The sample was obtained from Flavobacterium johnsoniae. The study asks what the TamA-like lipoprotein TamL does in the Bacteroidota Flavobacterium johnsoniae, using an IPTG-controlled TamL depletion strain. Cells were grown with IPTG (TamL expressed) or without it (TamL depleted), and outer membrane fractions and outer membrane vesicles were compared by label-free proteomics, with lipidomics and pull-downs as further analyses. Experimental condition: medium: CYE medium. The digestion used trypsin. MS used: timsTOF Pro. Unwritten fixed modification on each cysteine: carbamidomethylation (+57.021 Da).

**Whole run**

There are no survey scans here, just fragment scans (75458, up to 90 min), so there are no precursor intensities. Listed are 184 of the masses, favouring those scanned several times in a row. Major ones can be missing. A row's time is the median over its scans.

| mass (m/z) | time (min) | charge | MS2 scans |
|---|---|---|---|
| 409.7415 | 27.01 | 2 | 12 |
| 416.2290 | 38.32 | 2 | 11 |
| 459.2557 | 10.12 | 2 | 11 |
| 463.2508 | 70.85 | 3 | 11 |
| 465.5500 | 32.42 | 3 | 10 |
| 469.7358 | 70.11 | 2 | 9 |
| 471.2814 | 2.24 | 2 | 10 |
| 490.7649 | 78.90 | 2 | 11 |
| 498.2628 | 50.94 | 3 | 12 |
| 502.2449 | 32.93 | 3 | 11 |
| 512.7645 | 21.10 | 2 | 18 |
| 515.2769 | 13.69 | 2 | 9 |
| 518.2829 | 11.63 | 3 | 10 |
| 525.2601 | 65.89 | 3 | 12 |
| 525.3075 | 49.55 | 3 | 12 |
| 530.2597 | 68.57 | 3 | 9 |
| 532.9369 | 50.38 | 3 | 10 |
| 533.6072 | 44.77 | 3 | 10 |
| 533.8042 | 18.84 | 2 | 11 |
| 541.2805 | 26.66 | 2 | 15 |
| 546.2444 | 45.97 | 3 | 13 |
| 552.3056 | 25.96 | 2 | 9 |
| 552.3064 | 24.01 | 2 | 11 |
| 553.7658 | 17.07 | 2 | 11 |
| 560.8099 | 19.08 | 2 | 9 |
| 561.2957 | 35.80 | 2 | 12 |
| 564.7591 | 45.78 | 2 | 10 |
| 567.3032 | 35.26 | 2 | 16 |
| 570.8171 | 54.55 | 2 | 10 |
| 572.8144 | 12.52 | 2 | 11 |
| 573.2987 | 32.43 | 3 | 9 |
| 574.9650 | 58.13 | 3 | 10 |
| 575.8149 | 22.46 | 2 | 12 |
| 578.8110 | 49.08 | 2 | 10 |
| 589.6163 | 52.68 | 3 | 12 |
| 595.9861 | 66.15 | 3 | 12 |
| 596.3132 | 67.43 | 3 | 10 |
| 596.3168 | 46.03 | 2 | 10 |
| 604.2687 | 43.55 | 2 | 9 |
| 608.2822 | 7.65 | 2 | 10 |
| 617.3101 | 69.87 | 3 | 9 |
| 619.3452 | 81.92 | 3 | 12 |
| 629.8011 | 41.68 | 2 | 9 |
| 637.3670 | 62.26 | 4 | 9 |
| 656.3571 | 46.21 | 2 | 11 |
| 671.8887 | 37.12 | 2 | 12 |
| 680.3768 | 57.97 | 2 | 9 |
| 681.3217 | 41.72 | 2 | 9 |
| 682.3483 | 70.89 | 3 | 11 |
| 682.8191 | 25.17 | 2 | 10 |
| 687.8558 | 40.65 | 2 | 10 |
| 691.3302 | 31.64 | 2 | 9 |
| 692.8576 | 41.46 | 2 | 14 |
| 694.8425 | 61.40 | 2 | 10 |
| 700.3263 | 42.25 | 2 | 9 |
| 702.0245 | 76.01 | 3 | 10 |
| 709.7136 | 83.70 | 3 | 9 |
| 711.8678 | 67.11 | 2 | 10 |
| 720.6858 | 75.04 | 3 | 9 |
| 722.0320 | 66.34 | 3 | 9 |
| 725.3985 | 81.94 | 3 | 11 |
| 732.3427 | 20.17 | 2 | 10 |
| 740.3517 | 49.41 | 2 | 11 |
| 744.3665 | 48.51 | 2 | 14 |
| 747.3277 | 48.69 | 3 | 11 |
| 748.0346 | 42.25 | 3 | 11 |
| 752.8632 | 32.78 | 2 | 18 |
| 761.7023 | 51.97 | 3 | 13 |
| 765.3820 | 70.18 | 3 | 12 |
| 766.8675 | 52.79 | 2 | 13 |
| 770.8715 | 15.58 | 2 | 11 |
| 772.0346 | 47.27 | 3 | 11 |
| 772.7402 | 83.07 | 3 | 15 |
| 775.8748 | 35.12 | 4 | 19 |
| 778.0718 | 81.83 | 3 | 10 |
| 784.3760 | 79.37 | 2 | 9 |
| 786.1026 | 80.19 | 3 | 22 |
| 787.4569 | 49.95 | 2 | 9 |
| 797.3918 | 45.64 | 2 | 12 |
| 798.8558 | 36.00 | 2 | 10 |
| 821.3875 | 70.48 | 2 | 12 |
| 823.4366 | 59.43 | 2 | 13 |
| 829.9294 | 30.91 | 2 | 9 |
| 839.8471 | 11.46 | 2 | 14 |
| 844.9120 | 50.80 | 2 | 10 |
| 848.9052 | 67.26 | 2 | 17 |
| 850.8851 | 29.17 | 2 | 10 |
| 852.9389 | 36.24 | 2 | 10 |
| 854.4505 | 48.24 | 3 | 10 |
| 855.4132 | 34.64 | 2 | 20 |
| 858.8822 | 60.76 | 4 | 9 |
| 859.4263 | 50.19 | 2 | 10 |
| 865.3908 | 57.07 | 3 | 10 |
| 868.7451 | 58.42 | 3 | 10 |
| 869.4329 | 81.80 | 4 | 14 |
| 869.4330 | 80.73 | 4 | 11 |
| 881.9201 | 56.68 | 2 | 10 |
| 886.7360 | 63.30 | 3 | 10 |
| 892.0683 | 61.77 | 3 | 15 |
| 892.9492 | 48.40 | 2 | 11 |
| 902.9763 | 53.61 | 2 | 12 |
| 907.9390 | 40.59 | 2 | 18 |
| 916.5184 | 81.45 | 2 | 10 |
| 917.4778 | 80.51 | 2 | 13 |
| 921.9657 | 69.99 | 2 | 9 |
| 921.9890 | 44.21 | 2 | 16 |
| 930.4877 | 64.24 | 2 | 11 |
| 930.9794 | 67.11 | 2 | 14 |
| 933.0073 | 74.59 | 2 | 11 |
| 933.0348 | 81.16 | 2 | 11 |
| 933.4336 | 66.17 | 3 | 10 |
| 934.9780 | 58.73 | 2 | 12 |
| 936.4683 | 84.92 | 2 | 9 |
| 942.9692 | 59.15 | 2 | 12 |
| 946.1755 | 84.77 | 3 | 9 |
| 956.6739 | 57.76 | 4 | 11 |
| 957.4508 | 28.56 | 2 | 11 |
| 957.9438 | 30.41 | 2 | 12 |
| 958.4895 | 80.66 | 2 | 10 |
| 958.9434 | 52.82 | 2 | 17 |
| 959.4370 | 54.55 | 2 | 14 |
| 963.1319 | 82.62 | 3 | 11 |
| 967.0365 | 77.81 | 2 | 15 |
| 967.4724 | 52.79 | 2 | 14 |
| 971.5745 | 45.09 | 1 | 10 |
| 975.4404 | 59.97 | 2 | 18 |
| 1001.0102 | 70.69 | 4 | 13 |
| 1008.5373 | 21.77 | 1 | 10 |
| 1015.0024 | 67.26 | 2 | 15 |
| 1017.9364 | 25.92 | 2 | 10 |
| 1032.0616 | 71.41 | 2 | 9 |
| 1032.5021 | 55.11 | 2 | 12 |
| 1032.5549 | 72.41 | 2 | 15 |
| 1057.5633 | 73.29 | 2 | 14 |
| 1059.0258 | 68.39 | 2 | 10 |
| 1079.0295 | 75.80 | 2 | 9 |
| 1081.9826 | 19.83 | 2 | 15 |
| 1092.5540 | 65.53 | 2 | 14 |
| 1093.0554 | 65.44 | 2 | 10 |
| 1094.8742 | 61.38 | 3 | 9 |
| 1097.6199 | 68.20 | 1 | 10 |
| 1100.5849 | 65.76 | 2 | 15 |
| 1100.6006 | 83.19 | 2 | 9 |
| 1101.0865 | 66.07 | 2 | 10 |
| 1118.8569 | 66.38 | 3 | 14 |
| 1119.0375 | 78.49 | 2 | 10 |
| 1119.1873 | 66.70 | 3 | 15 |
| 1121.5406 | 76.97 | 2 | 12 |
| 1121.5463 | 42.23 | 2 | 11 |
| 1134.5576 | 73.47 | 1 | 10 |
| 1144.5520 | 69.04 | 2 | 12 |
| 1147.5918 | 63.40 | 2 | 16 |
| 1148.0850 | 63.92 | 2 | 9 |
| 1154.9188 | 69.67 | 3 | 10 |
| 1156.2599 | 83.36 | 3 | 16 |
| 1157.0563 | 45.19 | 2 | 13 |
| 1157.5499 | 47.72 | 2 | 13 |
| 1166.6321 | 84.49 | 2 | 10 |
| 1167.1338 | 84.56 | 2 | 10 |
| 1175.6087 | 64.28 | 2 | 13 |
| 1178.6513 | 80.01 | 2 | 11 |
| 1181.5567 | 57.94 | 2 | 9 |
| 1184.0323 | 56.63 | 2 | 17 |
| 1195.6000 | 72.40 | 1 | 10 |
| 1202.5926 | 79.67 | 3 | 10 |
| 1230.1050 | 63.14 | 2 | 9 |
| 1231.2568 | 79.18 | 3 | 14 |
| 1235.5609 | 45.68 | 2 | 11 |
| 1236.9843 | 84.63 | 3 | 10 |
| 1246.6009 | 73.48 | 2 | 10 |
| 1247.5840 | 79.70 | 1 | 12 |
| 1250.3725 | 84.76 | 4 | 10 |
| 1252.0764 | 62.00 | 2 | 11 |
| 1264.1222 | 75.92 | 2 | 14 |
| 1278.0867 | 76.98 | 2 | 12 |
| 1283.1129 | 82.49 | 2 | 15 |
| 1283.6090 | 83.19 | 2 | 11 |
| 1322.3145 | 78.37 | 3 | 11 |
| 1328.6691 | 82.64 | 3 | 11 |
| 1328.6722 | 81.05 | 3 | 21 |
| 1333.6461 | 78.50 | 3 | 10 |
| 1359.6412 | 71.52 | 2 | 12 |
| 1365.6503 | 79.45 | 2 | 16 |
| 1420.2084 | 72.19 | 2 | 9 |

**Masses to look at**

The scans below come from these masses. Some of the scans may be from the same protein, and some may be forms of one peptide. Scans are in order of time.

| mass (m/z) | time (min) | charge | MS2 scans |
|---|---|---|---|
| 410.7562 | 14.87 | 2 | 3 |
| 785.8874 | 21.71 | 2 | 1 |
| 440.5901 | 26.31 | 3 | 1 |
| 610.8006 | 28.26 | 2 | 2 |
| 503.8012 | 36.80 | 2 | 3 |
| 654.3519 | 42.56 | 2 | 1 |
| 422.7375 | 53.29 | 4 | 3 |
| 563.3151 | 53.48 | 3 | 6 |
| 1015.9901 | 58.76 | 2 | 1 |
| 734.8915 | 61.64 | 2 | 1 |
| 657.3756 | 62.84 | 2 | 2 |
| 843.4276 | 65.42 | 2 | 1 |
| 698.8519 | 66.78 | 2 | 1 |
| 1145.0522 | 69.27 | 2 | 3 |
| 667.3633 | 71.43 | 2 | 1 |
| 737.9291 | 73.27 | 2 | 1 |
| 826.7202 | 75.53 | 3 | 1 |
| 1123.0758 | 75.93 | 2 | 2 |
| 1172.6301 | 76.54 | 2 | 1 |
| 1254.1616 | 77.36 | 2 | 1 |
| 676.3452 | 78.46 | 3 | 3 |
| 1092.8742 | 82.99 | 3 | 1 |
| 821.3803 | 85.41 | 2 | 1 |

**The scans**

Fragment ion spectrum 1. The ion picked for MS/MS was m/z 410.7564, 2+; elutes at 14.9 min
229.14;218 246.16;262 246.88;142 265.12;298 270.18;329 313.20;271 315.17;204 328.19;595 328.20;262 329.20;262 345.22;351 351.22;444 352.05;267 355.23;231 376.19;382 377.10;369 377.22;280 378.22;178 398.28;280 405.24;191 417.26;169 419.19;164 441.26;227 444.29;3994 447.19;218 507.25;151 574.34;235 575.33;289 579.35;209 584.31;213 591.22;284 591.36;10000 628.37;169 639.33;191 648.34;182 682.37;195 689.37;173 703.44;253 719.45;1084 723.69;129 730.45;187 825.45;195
Hits:
1. TKFVVAR | 99%
From: Large ribosomal subunit protein uL16 (rplP, A5FMZ3)
Explained peaks: 246.16 y2 | 328.20 y3-NH3 | 345.22 y3 | 444.29 y4 | 574.34 y5-NH3 | 591.36 y5 | 628.37 b6-H2O | 719.45 y6

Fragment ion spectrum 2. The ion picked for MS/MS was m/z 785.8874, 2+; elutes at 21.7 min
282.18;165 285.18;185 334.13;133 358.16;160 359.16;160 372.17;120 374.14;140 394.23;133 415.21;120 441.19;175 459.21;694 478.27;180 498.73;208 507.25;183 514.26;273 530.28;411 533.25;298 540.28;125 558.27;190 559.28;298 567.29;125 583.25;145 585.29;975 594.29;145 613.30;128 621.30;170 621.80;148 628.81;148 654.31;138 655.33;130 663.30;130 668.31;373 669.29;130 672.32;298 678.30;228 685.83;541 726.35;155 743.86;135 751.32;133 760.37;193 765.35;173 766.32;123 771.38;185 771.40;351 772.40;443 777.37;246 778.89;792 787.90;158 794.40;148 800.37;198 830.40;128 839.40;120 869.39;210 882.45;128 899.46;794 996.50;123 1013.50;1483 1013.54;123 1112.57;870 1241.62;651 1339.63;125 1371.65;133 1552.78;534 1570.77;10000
Hits:
1. SLEEVNQSVATEHK | 99%
From: Divalent metal cation transporter MntH (mntH, A5FLF3)
Explained peaks: 372.17 internal-LEE | 441.19 b4-H2O | 459.21 b4 | 498.73 y9-NH3 2+ | 507.25 y9 2+ | 514.26 y4 | 530.28 a5 | 558.27 b5 | 567.29 y5-H2O | 585.29 y5 | 621.30 y11 2+ | 654.31 b6-H2O | 672.32 b6 | 685.83 y12 2+ | 771.40 y7 | 777.37 prec-NH3 2+ | 800.37 b7 | 869.39 b8-H2O | 899.46 y8 | 1013.50 y9 | 1112.57 y10 | 1241.62 y11 | 1570.77 prec

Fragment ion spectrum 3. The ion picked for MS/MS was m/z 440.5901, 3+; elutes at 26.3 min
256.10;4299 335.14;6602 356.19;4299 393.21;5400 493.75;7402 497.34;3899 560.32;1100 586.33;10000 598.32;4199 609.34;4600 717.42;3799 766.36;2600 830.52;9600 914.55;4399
Hits:
1. LSSTTLLNTNKK | 90%
From: TonB-dependent receptor (Fjoh_1696, A5FJ96)
Explained peaks: 560.32 y10 2+ | 586.33 y5-H2O | 717.42 y6 | 830.52 y7 | 914.55 y8-NH3

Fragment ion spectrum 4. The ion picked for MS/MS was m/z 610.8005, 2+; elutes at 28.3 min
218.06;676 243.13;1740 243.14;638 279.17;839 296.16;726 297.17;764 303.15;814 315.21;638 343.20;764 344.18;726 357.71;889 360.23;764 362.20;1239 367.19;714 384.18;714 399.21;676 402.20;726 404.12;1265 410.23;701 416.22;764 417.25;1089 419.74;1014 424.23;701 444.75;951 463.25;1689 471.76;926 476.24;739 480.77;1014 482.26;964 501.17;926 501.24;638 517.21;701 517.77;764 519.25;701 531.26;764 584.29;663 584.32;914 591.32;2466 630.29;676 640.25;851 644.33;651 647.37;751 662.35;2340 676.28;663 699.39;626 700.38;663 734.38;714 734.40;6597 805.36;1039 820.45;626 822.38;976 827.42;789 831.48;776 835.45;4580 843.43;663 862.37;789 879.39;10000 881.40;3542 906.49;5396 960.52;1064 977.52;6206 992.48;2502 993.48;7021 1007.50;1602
Hits:
1. DLIGCAQTGTGK | 99%
From: DEAD-box ATP-dependent RNA helicase RhpA (Fjoh_4573, A5FB52)
Explained peaks: 296.16 y6 2+ | 362.20 y4 | 463.25 y5 | 591.32 y6 | 630.29 b6 | 644.33 y7-H2O | 662.35 y7 | 805.36 y8-NH3 | 822.38 y8 | 862.37 y9-NH3 | 879.39 y9 | 992.48 y10

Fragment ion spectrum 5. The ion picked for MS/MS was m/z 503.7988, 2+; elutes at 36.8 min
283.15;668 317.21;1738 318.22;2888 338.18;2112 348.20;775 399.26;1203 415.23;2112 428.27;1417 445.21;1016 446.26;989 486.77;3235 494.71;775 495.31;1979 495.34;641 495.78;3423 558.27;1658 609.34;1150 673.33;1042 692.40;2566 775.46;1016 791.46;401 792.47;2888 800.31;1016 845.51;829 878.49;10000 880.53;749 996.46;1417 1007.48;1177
Hits:
1. KSVFVELGK | 99%
From: Acyl-CoA reductase (Fjoh_2463, A5FH29)
Explained peaks: 317.21 y3 | 446.26 y4 | 692.40 y6 | 791.46 y7 | 878.49 y8

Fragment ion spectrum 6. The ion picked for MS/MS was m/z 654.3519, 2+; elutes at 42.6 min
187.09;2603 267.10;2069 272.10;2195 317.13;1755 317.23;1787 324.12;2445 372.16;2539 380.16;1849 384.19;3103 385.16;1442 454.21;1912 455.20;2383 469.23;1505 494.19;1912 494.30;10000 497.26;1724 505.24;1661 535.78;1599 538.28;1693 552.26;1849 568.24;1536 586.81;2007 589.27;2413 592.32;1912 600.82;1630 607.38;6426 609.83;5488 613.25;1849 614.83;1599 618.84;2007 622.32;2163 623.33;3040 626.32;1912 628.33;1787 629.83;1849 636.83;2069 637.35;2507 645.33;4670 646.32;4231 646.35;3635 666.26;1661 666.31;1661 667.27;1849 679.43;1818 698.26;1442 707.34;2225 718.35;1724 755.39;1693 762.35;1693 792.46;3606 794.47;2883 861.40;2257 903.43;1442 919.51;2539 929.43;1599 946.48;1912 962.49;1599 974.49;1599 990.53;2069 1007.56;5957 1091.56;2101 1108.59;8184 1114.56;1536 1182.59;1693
Hits:
1. AQTTNNAIFTVK | 99%
From: Uncharacterized protein (SAMN05444388_101214, A0A1M5G1Z9)
Explained peaks: 384.19 b4-H2O | 494.30 y4 | 607.38 y5 | 609.83 y11-H2O 2+ | 613.25 b6-NH3 | 618.84 y11 2+ | 792.46 y7 | 990.53 y9-NH3 | 1007.56 y9 | 1091.56 y10-NH3 | 1108.59 y10

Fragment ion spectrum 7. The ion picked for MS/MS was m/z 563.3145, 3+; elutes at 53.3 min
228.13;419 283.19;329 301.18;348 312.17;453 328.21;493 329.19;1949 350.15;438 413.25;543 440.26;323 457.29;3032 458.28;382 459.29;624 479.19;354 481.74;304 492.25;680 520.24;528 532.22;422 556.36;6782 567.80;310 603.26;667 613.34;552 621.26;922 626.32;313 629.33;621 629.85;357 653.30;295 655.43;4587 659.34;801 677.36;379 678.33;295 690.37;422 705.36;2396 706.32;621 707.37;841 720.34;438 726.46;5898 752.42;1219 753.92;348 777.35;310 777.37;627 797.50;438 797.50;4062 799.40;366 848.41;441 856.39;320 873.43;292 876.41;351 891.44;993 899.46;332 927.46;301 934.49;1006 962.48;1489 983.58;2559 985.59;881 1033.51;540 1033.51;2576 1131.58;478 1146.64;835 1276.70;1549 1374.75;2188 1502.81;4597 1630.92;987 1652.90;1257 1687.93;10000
Hits:
1. GKGAVEYWAAVVKPGR | 99%
From: Large ribosomal subunit protein uL16 (rplP, A5FMZ3)
Explained peaks: 228.13 internal-GAV | 312.17 y3-NH3 | 328.21 y6 2+ | 329.19 y3 | 350.15 internal-YW | 413.25 b5 | 440.26 y4-NH3 | 457.29 y4 | 479.19 internal-EYW | 481.74 b9 2+ | 556.36 y5 | 629.33 y11-H2O 2+ | 655.43 y6 | 677.36 a7 | 705.36 b7 | 726.46 y7 | 797.50 y8 | 873.43 b8-H2O | 891.44 b8 | 962.48 b9 | 983.58 y9 | 1033.51 b10 | 1146.64 y10 | 1374.75 y12 | 1502.81 y14 | 1630.92 y15 | 1687.93 prec

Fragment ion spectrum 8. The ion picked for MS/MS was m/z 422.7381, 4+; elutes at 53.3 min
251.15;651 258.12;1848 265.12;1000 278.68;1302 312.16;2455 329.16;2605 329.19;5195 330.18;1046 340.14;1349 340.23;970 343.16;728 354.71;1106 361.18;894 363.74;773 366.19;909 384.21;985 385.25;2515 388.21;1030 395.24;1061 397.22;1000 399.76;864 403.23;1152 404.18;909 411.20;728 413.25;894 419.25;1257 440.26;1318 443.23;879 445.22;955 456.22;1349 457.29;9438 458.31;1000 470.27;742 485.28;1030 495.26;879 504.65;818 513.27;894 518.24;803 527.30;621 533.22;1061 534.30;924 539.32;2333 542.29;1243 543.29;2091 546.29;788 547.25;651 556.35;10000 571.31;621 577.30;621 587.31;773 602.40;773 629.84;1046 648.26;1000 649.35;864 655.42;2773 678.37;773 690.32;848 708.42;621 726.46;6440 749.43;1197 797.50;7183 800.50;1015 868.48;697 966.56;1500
Same neutral mass as scan 7, in a different charge state and at about the same time. Recurring here: that scan's b5, y3, y4, y5, y6, y7 and y8.
Hits:
1. GKGAVEYWAAVVKPGR | 99%
From: Large ribosomal subunit protein uL16 (rplP, A5FMZ3)
Explained peaks: 258.12 internal-WA | 278.68 y5 2+ | 312.16 y3-NH3 | 329.16 internal-WAA | 329.19 y3 | 363.74 y7 2+ | 385.25 a5 | 395.24 b5-H2O | 413.25 b5 | 440.26 y4-NH3 | 457.29 y4 | 539.32 y5-NH3 | 542.29 b6 | 556.35 y5 | 629.84 y11-NH3 2+ | 655.42 y6 | 726.46 y7 | 797.50 y8 | 966.56 y9-NH3

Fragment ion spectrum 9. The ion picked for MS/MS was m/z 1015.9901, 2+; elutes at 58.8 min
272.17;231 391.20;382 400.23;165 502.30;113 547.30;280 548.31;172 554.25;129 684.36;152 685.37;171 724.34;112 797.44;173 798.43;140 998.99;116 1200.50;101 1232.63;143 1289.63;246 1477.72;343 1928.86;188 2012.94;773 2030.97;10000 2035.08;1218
Hits:
1. INYYTSGANSYLHFQPR | 99%
From: TonB-dependent receptor (Fjoh_1696, A5FJ96)
Explained peaks: 272.17 y2 | 391.20 b3 | 400.23 y3 | 547.30 y4 | 554.25 b4 | 684.36 y5 | 724.34 b6-H2O | 797.44 y6 | 1232.63 y10 | 1289.63 y11 | 1477.72 y13 | 2030.97 prec

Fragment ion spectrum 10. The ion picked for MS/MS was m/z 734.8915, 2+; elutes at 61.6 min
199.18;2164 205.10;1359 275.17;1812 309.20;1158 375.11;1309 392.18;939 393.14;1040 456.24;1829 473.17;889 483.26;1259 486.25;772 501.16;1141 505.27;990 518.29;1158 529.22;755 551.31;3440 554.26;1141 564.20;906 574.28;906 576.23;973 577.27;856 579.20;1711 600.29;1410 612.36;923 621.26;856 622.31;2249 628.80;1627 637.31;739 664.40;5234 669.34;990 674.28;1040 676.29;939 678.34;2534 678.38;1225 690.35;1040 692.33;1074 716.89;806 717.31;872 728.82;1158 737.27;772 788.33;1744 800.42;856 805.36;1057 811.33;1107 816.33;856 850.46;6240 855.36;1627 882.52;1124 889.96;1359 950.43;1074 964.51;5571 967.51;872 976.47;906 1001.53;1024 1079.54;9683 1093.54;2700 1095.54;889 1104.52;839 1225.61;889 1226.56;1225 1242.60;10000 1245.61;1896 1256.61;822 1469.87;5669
Hits:
1. ILYDNDAIYIGAK | 99%
From: Uncharacterized protein (Fjoh_1765, A5FJ27)
Explained peaks: 199.18 a2 | 275.17 y3 | 392.18 internal-LYD | 393.14 internal-YDN | 505.27 b4 | 551.31 y5 | 664.40 y6 | 669.34 y12-H2O 2+ | 678.34 y12 2+ | 717.31 b6-NH3 | 788.33 b7-NH3 | 805.36 b7 | 850.46 y8 | 964.51 y9 | 1079.54 y10 | 1242.60 y11

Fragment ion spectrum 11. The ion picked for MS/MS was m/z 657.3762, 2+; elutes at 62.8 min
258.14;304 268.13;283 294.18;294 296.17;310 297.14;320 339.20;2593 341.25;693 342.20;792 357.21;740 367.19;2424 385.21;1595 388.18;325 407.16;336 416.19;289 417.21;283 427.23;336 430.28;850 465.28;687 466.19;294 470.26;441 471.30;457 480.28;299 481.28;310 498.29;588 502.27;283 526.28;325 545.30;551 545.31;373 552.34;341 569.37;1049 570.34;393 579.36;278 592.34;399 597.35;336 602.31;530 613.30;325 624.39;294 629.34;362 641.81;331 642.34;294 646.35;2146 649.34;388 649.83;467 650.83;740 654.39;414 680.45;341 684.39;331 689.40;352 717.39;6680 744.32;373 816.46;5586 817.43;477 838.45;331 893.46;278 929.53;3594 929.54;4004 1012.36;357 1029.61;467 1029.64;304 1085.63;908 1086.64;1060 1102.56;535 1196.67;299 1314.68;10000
Hits:
1. EVGVLVATDIAAR | 99%
From: DEAD-box ATP-dependent RNA helicase RhpA (Fjoh_4573, A5FB52)
Explained peaks: 258.14 a3 | 268.13 b3-H2O | 357.21 a4 | 367.19 b4-H2O | 385.21 b4 | 430.28 y4 | 465.28 y9 2+ | 480.28 b5-H2O | 498.29 b5 | 545.30 y5 | 646.35 y6 | 717.39 y7 | 816.46 y8 | 929.54 y9 | 1085.63 y11 | 1086.64 y11 isotope

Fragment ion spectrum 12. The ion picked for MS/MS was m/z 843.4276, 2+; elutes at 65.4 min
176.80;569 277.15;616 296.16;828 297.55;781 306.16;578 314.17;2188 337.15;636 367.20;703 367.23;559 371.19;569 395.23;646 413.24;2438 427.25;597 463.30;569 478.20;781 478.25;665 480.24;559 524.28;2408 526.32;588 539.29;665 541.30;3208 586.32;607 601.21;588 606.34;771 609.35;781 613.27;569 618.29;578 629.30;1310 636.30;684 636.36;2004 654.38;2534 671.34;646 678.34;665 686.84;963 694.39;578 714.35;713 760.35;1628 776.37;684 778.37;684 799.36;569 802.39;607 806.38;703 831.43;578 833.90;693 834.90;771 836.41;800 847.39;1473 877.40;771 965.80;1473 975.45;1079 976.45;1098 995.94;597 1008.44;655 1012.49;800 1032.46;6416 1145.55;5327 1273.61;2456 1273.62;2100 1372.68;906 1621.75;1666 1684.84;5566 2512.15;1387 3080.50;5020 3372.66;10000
Hits:
1. ELAVQIGQSFDTYSK | 99%
From: DEAD-box ATP-dependent RNA helicase RhpA (Fjoh_4573, A5FB52)
Explained peaks: 296.16 b3-H2O | 314.17 b3 | 395.23 b4-H2O | 413.24 b4 | 480.24 y4-H2O | 524.28 b5-NH3 | 541.30 b5 | 613.27 y5 | 636.36 b6-H2O | 654.38 b6 | 678.34 y12-NH3 2+ | 686.84 y12 2+ | 760.35 y6 | 834.90 prec-NH3 2+ | 847.39 y7 | 975.45 y8 | 976.45 y8 isotope | 1032.46 y9 | 1145.55 y10 | 1273.61 y11 | 1372.68 y12

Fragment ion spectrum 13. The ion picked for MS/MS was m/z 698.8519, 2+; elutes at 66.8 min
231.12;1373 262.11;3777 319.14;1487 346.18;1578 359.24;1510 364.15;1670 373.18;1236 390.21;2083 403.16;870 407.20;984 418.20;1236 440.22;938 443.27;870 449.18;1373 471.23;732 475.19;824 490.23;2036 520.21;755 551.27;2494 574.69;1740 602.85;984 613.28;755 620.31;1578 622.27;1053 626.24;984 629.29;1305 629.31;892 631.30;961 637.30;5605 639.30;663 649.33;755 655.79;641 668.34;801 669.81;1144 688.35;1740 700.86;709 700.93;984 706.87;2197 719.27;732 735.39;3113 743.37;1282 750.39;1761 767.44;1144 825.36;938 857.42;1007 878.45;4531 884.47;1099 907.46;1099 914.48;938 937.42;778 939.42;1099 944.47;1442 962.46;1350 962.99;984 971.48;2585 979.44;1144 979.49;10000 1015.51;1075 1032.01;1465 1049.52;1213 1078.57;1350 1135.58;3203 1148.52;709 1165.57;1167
Hits:
1. NFGVTQIFGSGNR | 99%
From: TonB-dependent receptor (Fjoh_1696, A5FJ96)
Explained peaks: 319.14 b3 | 346.18 y3 | 418.20 b4 | 490.23 y5 | 629.31 b6-H2O | 637.30 y6 | 743.37 b7-NH3 | 750.39 y7 | 878.45 y8 | 907.46 b8 | 962.46 y9-NH3 | 979.49 y9 | 1078.57 y10 | 1135.58 y11

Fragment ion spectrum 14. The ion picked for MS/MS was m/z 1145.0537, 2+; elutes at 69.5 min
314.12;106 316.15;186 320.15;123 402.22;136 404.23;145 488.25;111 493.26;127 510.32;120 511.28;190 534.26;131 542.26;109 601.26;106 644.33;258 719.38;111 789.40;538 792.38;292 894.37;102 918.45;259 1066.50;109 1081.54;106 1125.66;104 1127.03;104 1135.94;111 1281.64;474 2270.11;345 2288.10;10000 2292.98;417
Hits: unidentified

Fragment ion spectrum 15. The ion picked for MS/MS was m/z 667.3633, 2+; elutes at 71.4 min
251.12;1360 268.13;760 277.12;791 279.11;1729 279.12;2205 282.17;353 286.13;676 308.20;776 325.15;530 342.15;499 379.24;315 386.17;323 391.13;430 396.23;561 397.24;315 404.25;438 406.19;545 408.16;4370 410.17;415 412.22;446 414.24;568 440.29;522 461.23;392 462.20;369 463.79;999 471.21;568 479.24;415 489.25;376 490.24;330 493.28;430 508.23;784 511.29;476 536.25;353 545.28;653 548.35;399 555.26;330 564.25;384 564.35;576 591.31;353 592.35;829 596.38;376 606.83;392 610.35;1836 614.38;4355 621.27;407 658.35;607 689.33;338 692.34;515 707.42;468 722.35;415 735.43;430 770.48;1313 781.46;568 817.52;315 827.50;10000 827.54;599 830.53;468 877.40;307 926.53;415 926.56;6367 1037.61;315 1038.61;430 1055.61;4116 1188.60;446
Hits:
1. MFEVGGVPLSVAK | 99%
From: Large ribosomal subunit protein uL16 (rplP, A5FMZ3)
Explained peaks: 251.12 a2 | 277.12 internal-FE | 279.12 b2 | 397.24 internal-VPLS | 404.25 y4 | 408.16 b3 | 463.79 y10 2+ | 564.25 b5 | 596.38 y6-H2O | 614.38 y6 | 621.27 b6 | 658.35 prec-H2O 2+ | 770.48 y8 | 827.50 y9 | 926.56 y10 | 1037.61 y11-H2O | 1055.61 y11

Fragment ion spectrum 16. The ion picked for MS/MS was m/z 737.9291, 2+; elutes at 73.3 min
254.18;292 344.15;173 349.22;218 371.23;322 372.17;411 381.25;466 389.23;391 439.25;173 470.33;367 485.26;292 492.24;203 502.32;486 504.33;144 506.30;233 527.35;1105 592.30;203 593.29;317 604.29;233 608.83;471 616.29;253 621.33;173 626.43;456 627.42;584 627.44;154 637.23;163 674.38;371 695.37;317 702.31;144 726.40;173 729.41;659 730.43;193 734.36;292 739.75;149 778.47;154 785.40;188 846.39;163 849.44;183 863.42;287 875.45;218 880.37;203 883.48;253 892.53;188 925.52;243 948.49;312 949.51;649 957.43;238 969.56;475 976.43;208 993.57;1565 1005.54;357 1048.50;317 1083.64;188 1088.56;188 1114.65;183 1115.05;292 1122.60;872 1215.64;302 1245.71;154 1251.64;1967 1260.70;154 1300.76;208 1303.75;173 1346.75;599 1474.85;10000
Hits:
1. KTYIDEVVGPLLK | 99%
From: TonB-dependent receptor (Fjoh_1696, A5FJ96)
Explained peaks: 470.33 y4 | 506.30 b4 | 527.35 y5 | 604.29 b5-NH3 | 621.33 b5 | 626.43 y6 | 729.41 prec-NH3 2+ | 849.44 b7 | 948.49 b8 | 969.56 y9 | 1005.54 b9 | 1215.64 b11 | 1245.71 y11 | 1346.75 y12 | 1474.85 prec

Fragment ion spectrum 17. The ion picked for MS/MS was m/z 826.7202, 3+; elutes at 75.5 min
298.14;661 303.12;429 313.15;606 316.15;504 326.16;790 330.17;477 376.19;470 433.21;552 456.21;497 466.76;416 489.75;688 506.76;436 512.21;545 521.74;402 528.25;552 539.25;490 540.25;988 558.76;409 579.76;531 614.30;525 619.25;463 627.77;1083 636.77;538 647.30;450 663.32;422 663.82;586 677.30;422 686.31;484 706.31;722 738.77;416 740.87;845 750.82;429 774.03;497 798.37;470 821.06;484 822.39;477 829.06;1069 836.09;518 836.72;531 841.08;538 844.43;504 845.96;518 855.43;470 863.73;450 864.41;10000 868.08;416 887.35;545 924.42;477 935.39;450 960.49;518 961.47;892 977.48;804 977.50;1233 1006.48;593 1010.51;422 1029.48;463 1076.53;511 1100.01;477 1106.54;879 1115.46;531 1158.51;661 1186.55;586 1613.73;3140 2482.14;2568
Hits: no peptide assigned
Part of the spectrum fits: EYKENMGFWSVELPEVDYNK, charge 3, m/z 826.38; its peaks: 539.25 y4 | 864.41 y7 | 977.50 y8 | 1106.54 y9 | 1613.73 b13

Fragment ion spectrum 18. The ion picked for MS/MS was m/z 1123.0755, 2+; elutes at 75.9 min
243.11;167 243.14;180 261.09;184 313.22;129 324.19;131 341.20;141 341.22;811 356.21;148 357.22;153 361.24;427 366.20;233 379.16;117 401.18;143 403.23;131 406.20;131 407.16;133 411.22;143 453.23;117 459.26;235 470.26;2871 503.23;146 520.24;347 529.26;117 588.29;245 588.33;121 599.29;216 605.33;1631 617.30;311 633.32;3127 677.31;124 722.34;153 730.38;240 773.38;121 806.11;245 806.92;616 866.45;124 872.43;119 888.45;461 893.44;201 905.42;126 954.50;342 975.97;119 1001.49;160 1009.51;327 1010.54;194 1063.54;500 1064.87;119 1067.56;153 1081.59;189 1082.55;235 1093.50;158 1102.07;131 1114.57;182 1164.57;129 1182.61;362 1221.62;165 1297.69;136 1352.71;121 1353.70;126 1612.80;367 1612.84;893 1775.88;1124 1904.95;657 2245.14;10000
Hits:
1. NLLEYPYGITQFNETTTLK | 90%
From: TonB-dependent receptor (Fjoh_1696, A5FJ96)
Explained peaks: 243.14 internal-LE | 313.22 a3 | 324.19 b3-NH3 | 341.22 b3 | 361.24 y3 | 453.23 b4-NH3 | 470.26 b4 | 605.33 a5 | 633.32 b5 | 730.38 b6 | 806.92 y14 2+ | 888.45 y15 2+ | 893.44 b7 | 1009.51 y17 2+ | 1063.54 b9 | 1114.57 prec-NH3 2+ | 1164.57 y10-H2O | 1182.61 y10 | 1352.71 y12 | 1612.84 y14 | 1775.88 y15 | 1904.95 y16 | 2245.14 prec

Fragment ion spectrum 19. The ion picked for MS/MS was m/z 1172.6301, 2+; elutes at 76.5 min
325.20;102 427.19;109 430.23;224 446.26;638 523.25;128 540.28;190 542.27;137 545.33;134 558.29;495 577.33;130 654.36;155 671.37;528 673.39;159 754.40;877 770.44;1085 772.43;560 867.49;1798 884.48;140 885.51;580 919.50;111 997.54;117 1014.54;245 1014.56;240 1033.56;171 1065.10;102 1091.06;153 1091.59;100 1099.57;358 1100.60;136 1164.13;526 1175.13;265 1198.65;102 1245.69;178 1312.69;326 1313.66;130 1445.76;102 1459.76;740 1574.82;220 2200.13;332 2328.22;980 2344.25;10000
Hits:
1. TNLTQLTIFGGVSQNPQVDALK | 99%
From: DEAD-box ATP-dependent RNA helicase RhpA (Fjoh_4573, A5FB52)
Explained peaks: 427.19 internal-SQNP | 430.23 b4 | 446.26 y4 | 540.28 b5-H2O | 545.33 y5 | 558.29 b5 | 671.37 b6 | 673.39 y6 | 754.40 b7-H2O | 770.44 y7 | 772.43 b7 | 867.49 b8-H2O | 884.48 y8 | 885.51 b8 | 1014.56 b9-H2O | 1065.10 y20 2+ | 1099.57 y10 | 1164.13 prec-NH3 2+ | 1198.65 y11 | 1245.69 b12 | 1312.69 y13 | 1459.76 y14 | 1574.82 b15 | 2344.25 prec

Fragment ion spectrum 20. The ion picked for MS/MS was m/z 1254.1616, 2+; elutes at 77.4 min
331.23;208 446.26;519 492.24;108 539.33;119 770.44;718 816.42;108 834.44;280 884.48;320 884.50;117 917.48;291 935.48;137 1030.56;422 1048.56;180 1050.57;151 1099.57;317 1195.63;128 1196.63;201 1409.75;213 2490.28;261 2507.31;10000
Against scan 19, this peptide measures about 163.06 Da heavier. Shared peaks include scan 19's y4, y7, y8 and y10. Shifted by that mass: that scan's b6 to 834.44 (b7 here), b7 to 935.48 (b8 here), b8 to 1048.56 (b9 here).
Hits:
1. YTNLTQLTIFGGVSQNPQVDALK | 90%
From: DEAD-box ATP-dependent RNA helicase RhpA (Fjoh_4573, A5FB52)
Explained peaks: 331.23 y3 | 446.26 y4 | 492.24 b4 | 770.44 y7 | 816.42 b7-H2O | 834.44 b7 | 884.48 y8 | 917.48 b8-H2O | 935.48 b8 | 1030.56 b9-H2O | 1048.56 b9 | 1099.57 y10 | 1195.63 b10 | 2507.31 prec

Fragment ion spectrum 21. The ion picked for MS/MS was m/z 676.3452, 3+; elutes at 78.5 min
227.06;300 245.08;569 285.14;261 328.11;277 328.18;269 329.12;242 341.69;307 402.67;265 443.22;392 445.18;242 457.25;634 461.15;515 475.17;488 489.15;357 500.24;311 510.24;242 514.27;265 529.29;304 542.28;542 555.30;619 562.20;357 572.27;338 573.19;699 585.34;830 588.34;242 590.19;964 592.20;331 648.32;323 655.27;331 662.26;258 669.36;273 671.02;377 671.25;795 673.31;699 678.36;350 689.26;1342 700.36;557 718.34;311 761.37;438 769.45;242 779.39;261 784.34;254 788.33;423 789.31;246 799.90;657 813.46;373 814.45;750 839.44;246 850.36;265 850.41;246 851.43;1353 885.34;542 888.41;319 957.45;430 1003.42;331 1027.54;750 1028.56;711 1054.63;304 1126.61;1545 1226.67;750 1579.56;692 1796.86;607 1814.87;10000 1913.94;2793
Hits:
1. IVDTEDEVVDVLDKFYK | 99%
From: Cytokinin riboside 5'-monophosphate phosphoribohydrolase (Fjoh_4510, A5FBB5)
Explained peaks: 245.08 internal-ED | 328.18 b3 | 457.25 y3 | 461.15 internal-DTED | 475.17 internal-TEDE | 514.27 y8 2+ | 555.30 y9-NH3 2+ | 585.34 y4 | 669.36 y11-NH3 2+ | 673.31 b6 | 700.36 y5 | 784.34 b7-H2O | 799.90 y13 2+ | 813.46 y6 | 850.41 y14 2+ | 957.45 y16 2+ | 1027.54 y8 | 1126.61 y9 | 1796.86 y15-H2O | 1814.87 y15 | 1913.94 y16

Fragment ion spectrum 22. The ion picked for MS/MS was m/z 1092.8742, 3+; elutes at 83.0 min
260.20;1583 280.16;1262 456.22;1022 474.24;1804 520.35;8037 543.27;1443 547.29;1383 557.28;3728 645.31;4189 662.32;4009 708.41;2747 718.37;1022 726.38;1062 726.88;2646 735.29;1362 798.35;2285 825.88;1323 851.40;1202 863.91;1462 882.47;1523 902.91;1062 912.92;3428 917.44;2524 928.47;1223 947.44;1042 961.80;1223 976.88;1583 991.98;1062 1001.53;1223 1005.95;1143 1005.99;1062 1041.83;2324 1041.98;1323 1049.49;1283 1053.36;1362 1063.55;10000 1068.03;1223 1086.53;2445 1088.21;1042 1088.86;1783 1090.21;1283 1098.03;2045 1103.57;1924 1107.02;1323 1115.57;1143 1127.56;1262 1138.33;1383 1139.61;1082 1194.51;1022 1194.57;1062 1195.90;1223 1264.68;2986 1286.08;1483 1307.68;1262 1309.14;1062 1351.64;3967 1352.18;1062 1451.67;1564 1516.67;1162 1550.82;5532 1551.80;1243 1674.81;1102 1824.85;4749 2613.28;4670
Hits: unassigned
Part of the spectrum fits: GTMALTSPSCTSFSSPIVWSINNQGMFILK, charge 3, m/z 1092.20; its peaks: 260.20 y2 | 520.35 y4 | 662.32 b7 | 1194.51 b12 | 1264.68 y11 | 1824.85 b18 | 2613.28 y23

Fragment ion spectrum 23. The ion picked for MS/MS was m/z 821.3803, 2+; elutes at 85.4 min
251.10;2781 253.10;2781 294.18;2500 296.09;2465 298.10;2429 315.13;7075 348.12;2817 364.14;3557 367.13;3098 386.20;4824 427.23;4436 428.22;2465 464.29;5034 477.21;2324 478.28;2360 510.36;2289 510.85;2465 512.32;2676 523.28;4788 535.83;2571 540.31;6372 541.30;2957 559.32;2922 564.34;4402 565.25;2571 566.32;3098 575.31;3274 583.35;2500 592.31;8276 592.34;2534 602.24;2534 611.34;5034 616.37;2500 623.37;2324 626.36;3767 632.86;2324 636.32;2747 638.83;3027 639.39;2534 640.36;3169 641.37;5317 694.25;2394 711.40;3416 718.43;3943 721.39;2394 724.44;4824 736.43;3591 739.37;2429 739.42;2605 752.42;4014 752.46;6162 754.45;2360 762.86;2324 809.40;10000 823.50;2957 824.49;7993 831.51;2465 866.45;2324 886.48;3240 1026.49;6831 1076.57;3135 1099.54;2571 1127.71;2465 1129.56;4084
Hits:
1. DYSFENFFQAVFK | 90%
From: Acyl-CoA reductase (Fjoh_2463, A5FH29)
Explained peaks: 251.10 a2 | 294.18 y2 | 348.12 b3-H2O | 464.29 y4 | 575.31 y5-NH3 | 592.34 y5 | 638.83 y10 2+ | 739.42 y6 | 886.48 y7 | 1129.56 y9
Looks chimeric with: NAQLLVLAINQALASEAFSTAGTR, charge 3, m/z 820.45; its peaks: 427.23 b4 | 540.31 b5 | 739.37 y7 | 752.46 b7 | 823.50 b8

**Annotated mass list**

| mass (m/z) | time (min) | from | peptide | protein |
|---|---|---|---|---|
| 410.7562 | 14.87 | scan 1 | TKFVVAR | rplP |
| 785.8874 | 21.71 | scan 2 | SLEEVNQSVATEHK | mntH |
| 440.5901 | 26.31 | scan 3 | LSSTTLLNTNKK | TonB-dependent receptor (A5FJ96) |
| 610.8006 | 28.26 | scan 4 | DLIGCAQTGTGK | DEAD-box ATP-dependent RNA helicase RhpA (A5FB52) |
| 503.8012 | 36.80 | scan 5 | KSVFVELGK | Acyl-CoA reductase (A5FH29) |
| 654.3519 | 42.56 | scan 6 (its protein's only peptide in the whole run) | AQTTNNAIFTVK | Uncharacterized protein (A0A1M5G1Z9) (rests on one peptide) |
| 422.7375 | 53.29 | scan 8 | GKGAVEYWAAVVKPGR | rplP |
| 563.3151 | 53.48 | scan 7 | GKGAVEYWAAVVKPGR | rplP |
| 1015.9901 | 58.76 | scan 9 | INYYTSGANSYLHFQPR | TonB-dependent receptor (A5FJ96) |
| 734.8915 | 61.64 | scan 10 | ILYDNDAIYIGAK | Uncharacterized protein (A5FJ27) |
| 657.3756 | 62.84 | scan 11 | EVGVLVATDIAAR | DEAD-box ATP-dependent RNA helicase RhpA (A5FB52) |
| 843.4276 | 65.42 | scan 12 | ELAVQIGQSFDTYSK | DEAD-box ATP-dependent RNA helicase RhpA (A5FB52) |
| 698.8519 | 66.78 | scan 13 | NFGVTQIFGSGNR | TonB-dependent receptor (A5FJ96) |
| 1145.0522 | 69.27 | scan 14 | unknown | - |
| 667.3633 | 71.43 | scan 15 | MFEVGGVPLSVAK | rplP |
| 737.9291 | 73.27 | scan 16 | KTYIDEVVGPLLK | TonB-dependent receptor (A5FJ96) |
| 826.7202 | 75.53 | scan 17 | unknown | - |
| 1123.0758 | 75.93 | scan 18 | NLLEYPYGITQFNETTTLK | TonB-dependent receptor (A5FJ96) |
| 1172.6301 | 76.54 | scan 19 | TNLTQLTIFGGVSQNPQVDALK | DEAD-box ATP-dependent RNA helicase RhpA (A5FB52) |
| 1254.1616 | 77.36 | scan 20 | YTNLTQLTIFGGVSQNPQVDALK | DEAD-box ATP-dependent RNA helicase RhpA (A5FB52) |
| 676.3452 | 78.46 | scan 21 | IVDTEDEVVDVLDKFYK | Cytokinin riboside 5'-monophosphate phosphoribohydrolase (A5FBB5) |
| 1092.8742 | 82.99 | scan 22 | unknown | - |
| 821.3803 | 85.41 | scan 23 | DYSFENFFQAVFK | Acyl-CoA reductase (A5FH29) |

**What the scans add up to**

- Scans 1, 7, 8 and 15: 3 peptides of Large ribosomal subunit protein uL16 (rplP, A5FMZ3). These scans cover residues 88-103, 105-117 and 131-137 of its 141 residues.
- Scans 3, 9, 13, 16 and 18: 5 peptides of TonB-dependent receptor (Fjoh_1696, A5FJ96). These scans cover residues 219-230, 266-278, 459-475, 554-572 and 643-655 of its 756 residues.
- Scans 4, 11, 12, 19 and 20: 5 peptides of DEAD-box ATP-dependent RNA helicase RhpA (Fjoh_4573, A5FB52). These scans cover residues 40-51, 86-123 and 295-307 of its 415 residues.
- Scans 5 and 23: 2 peptides of Acyl-CoA reductase (Fjoh_2463, A5FH29). These scans cover residues 7-15 and 231-243 of its 354 residues.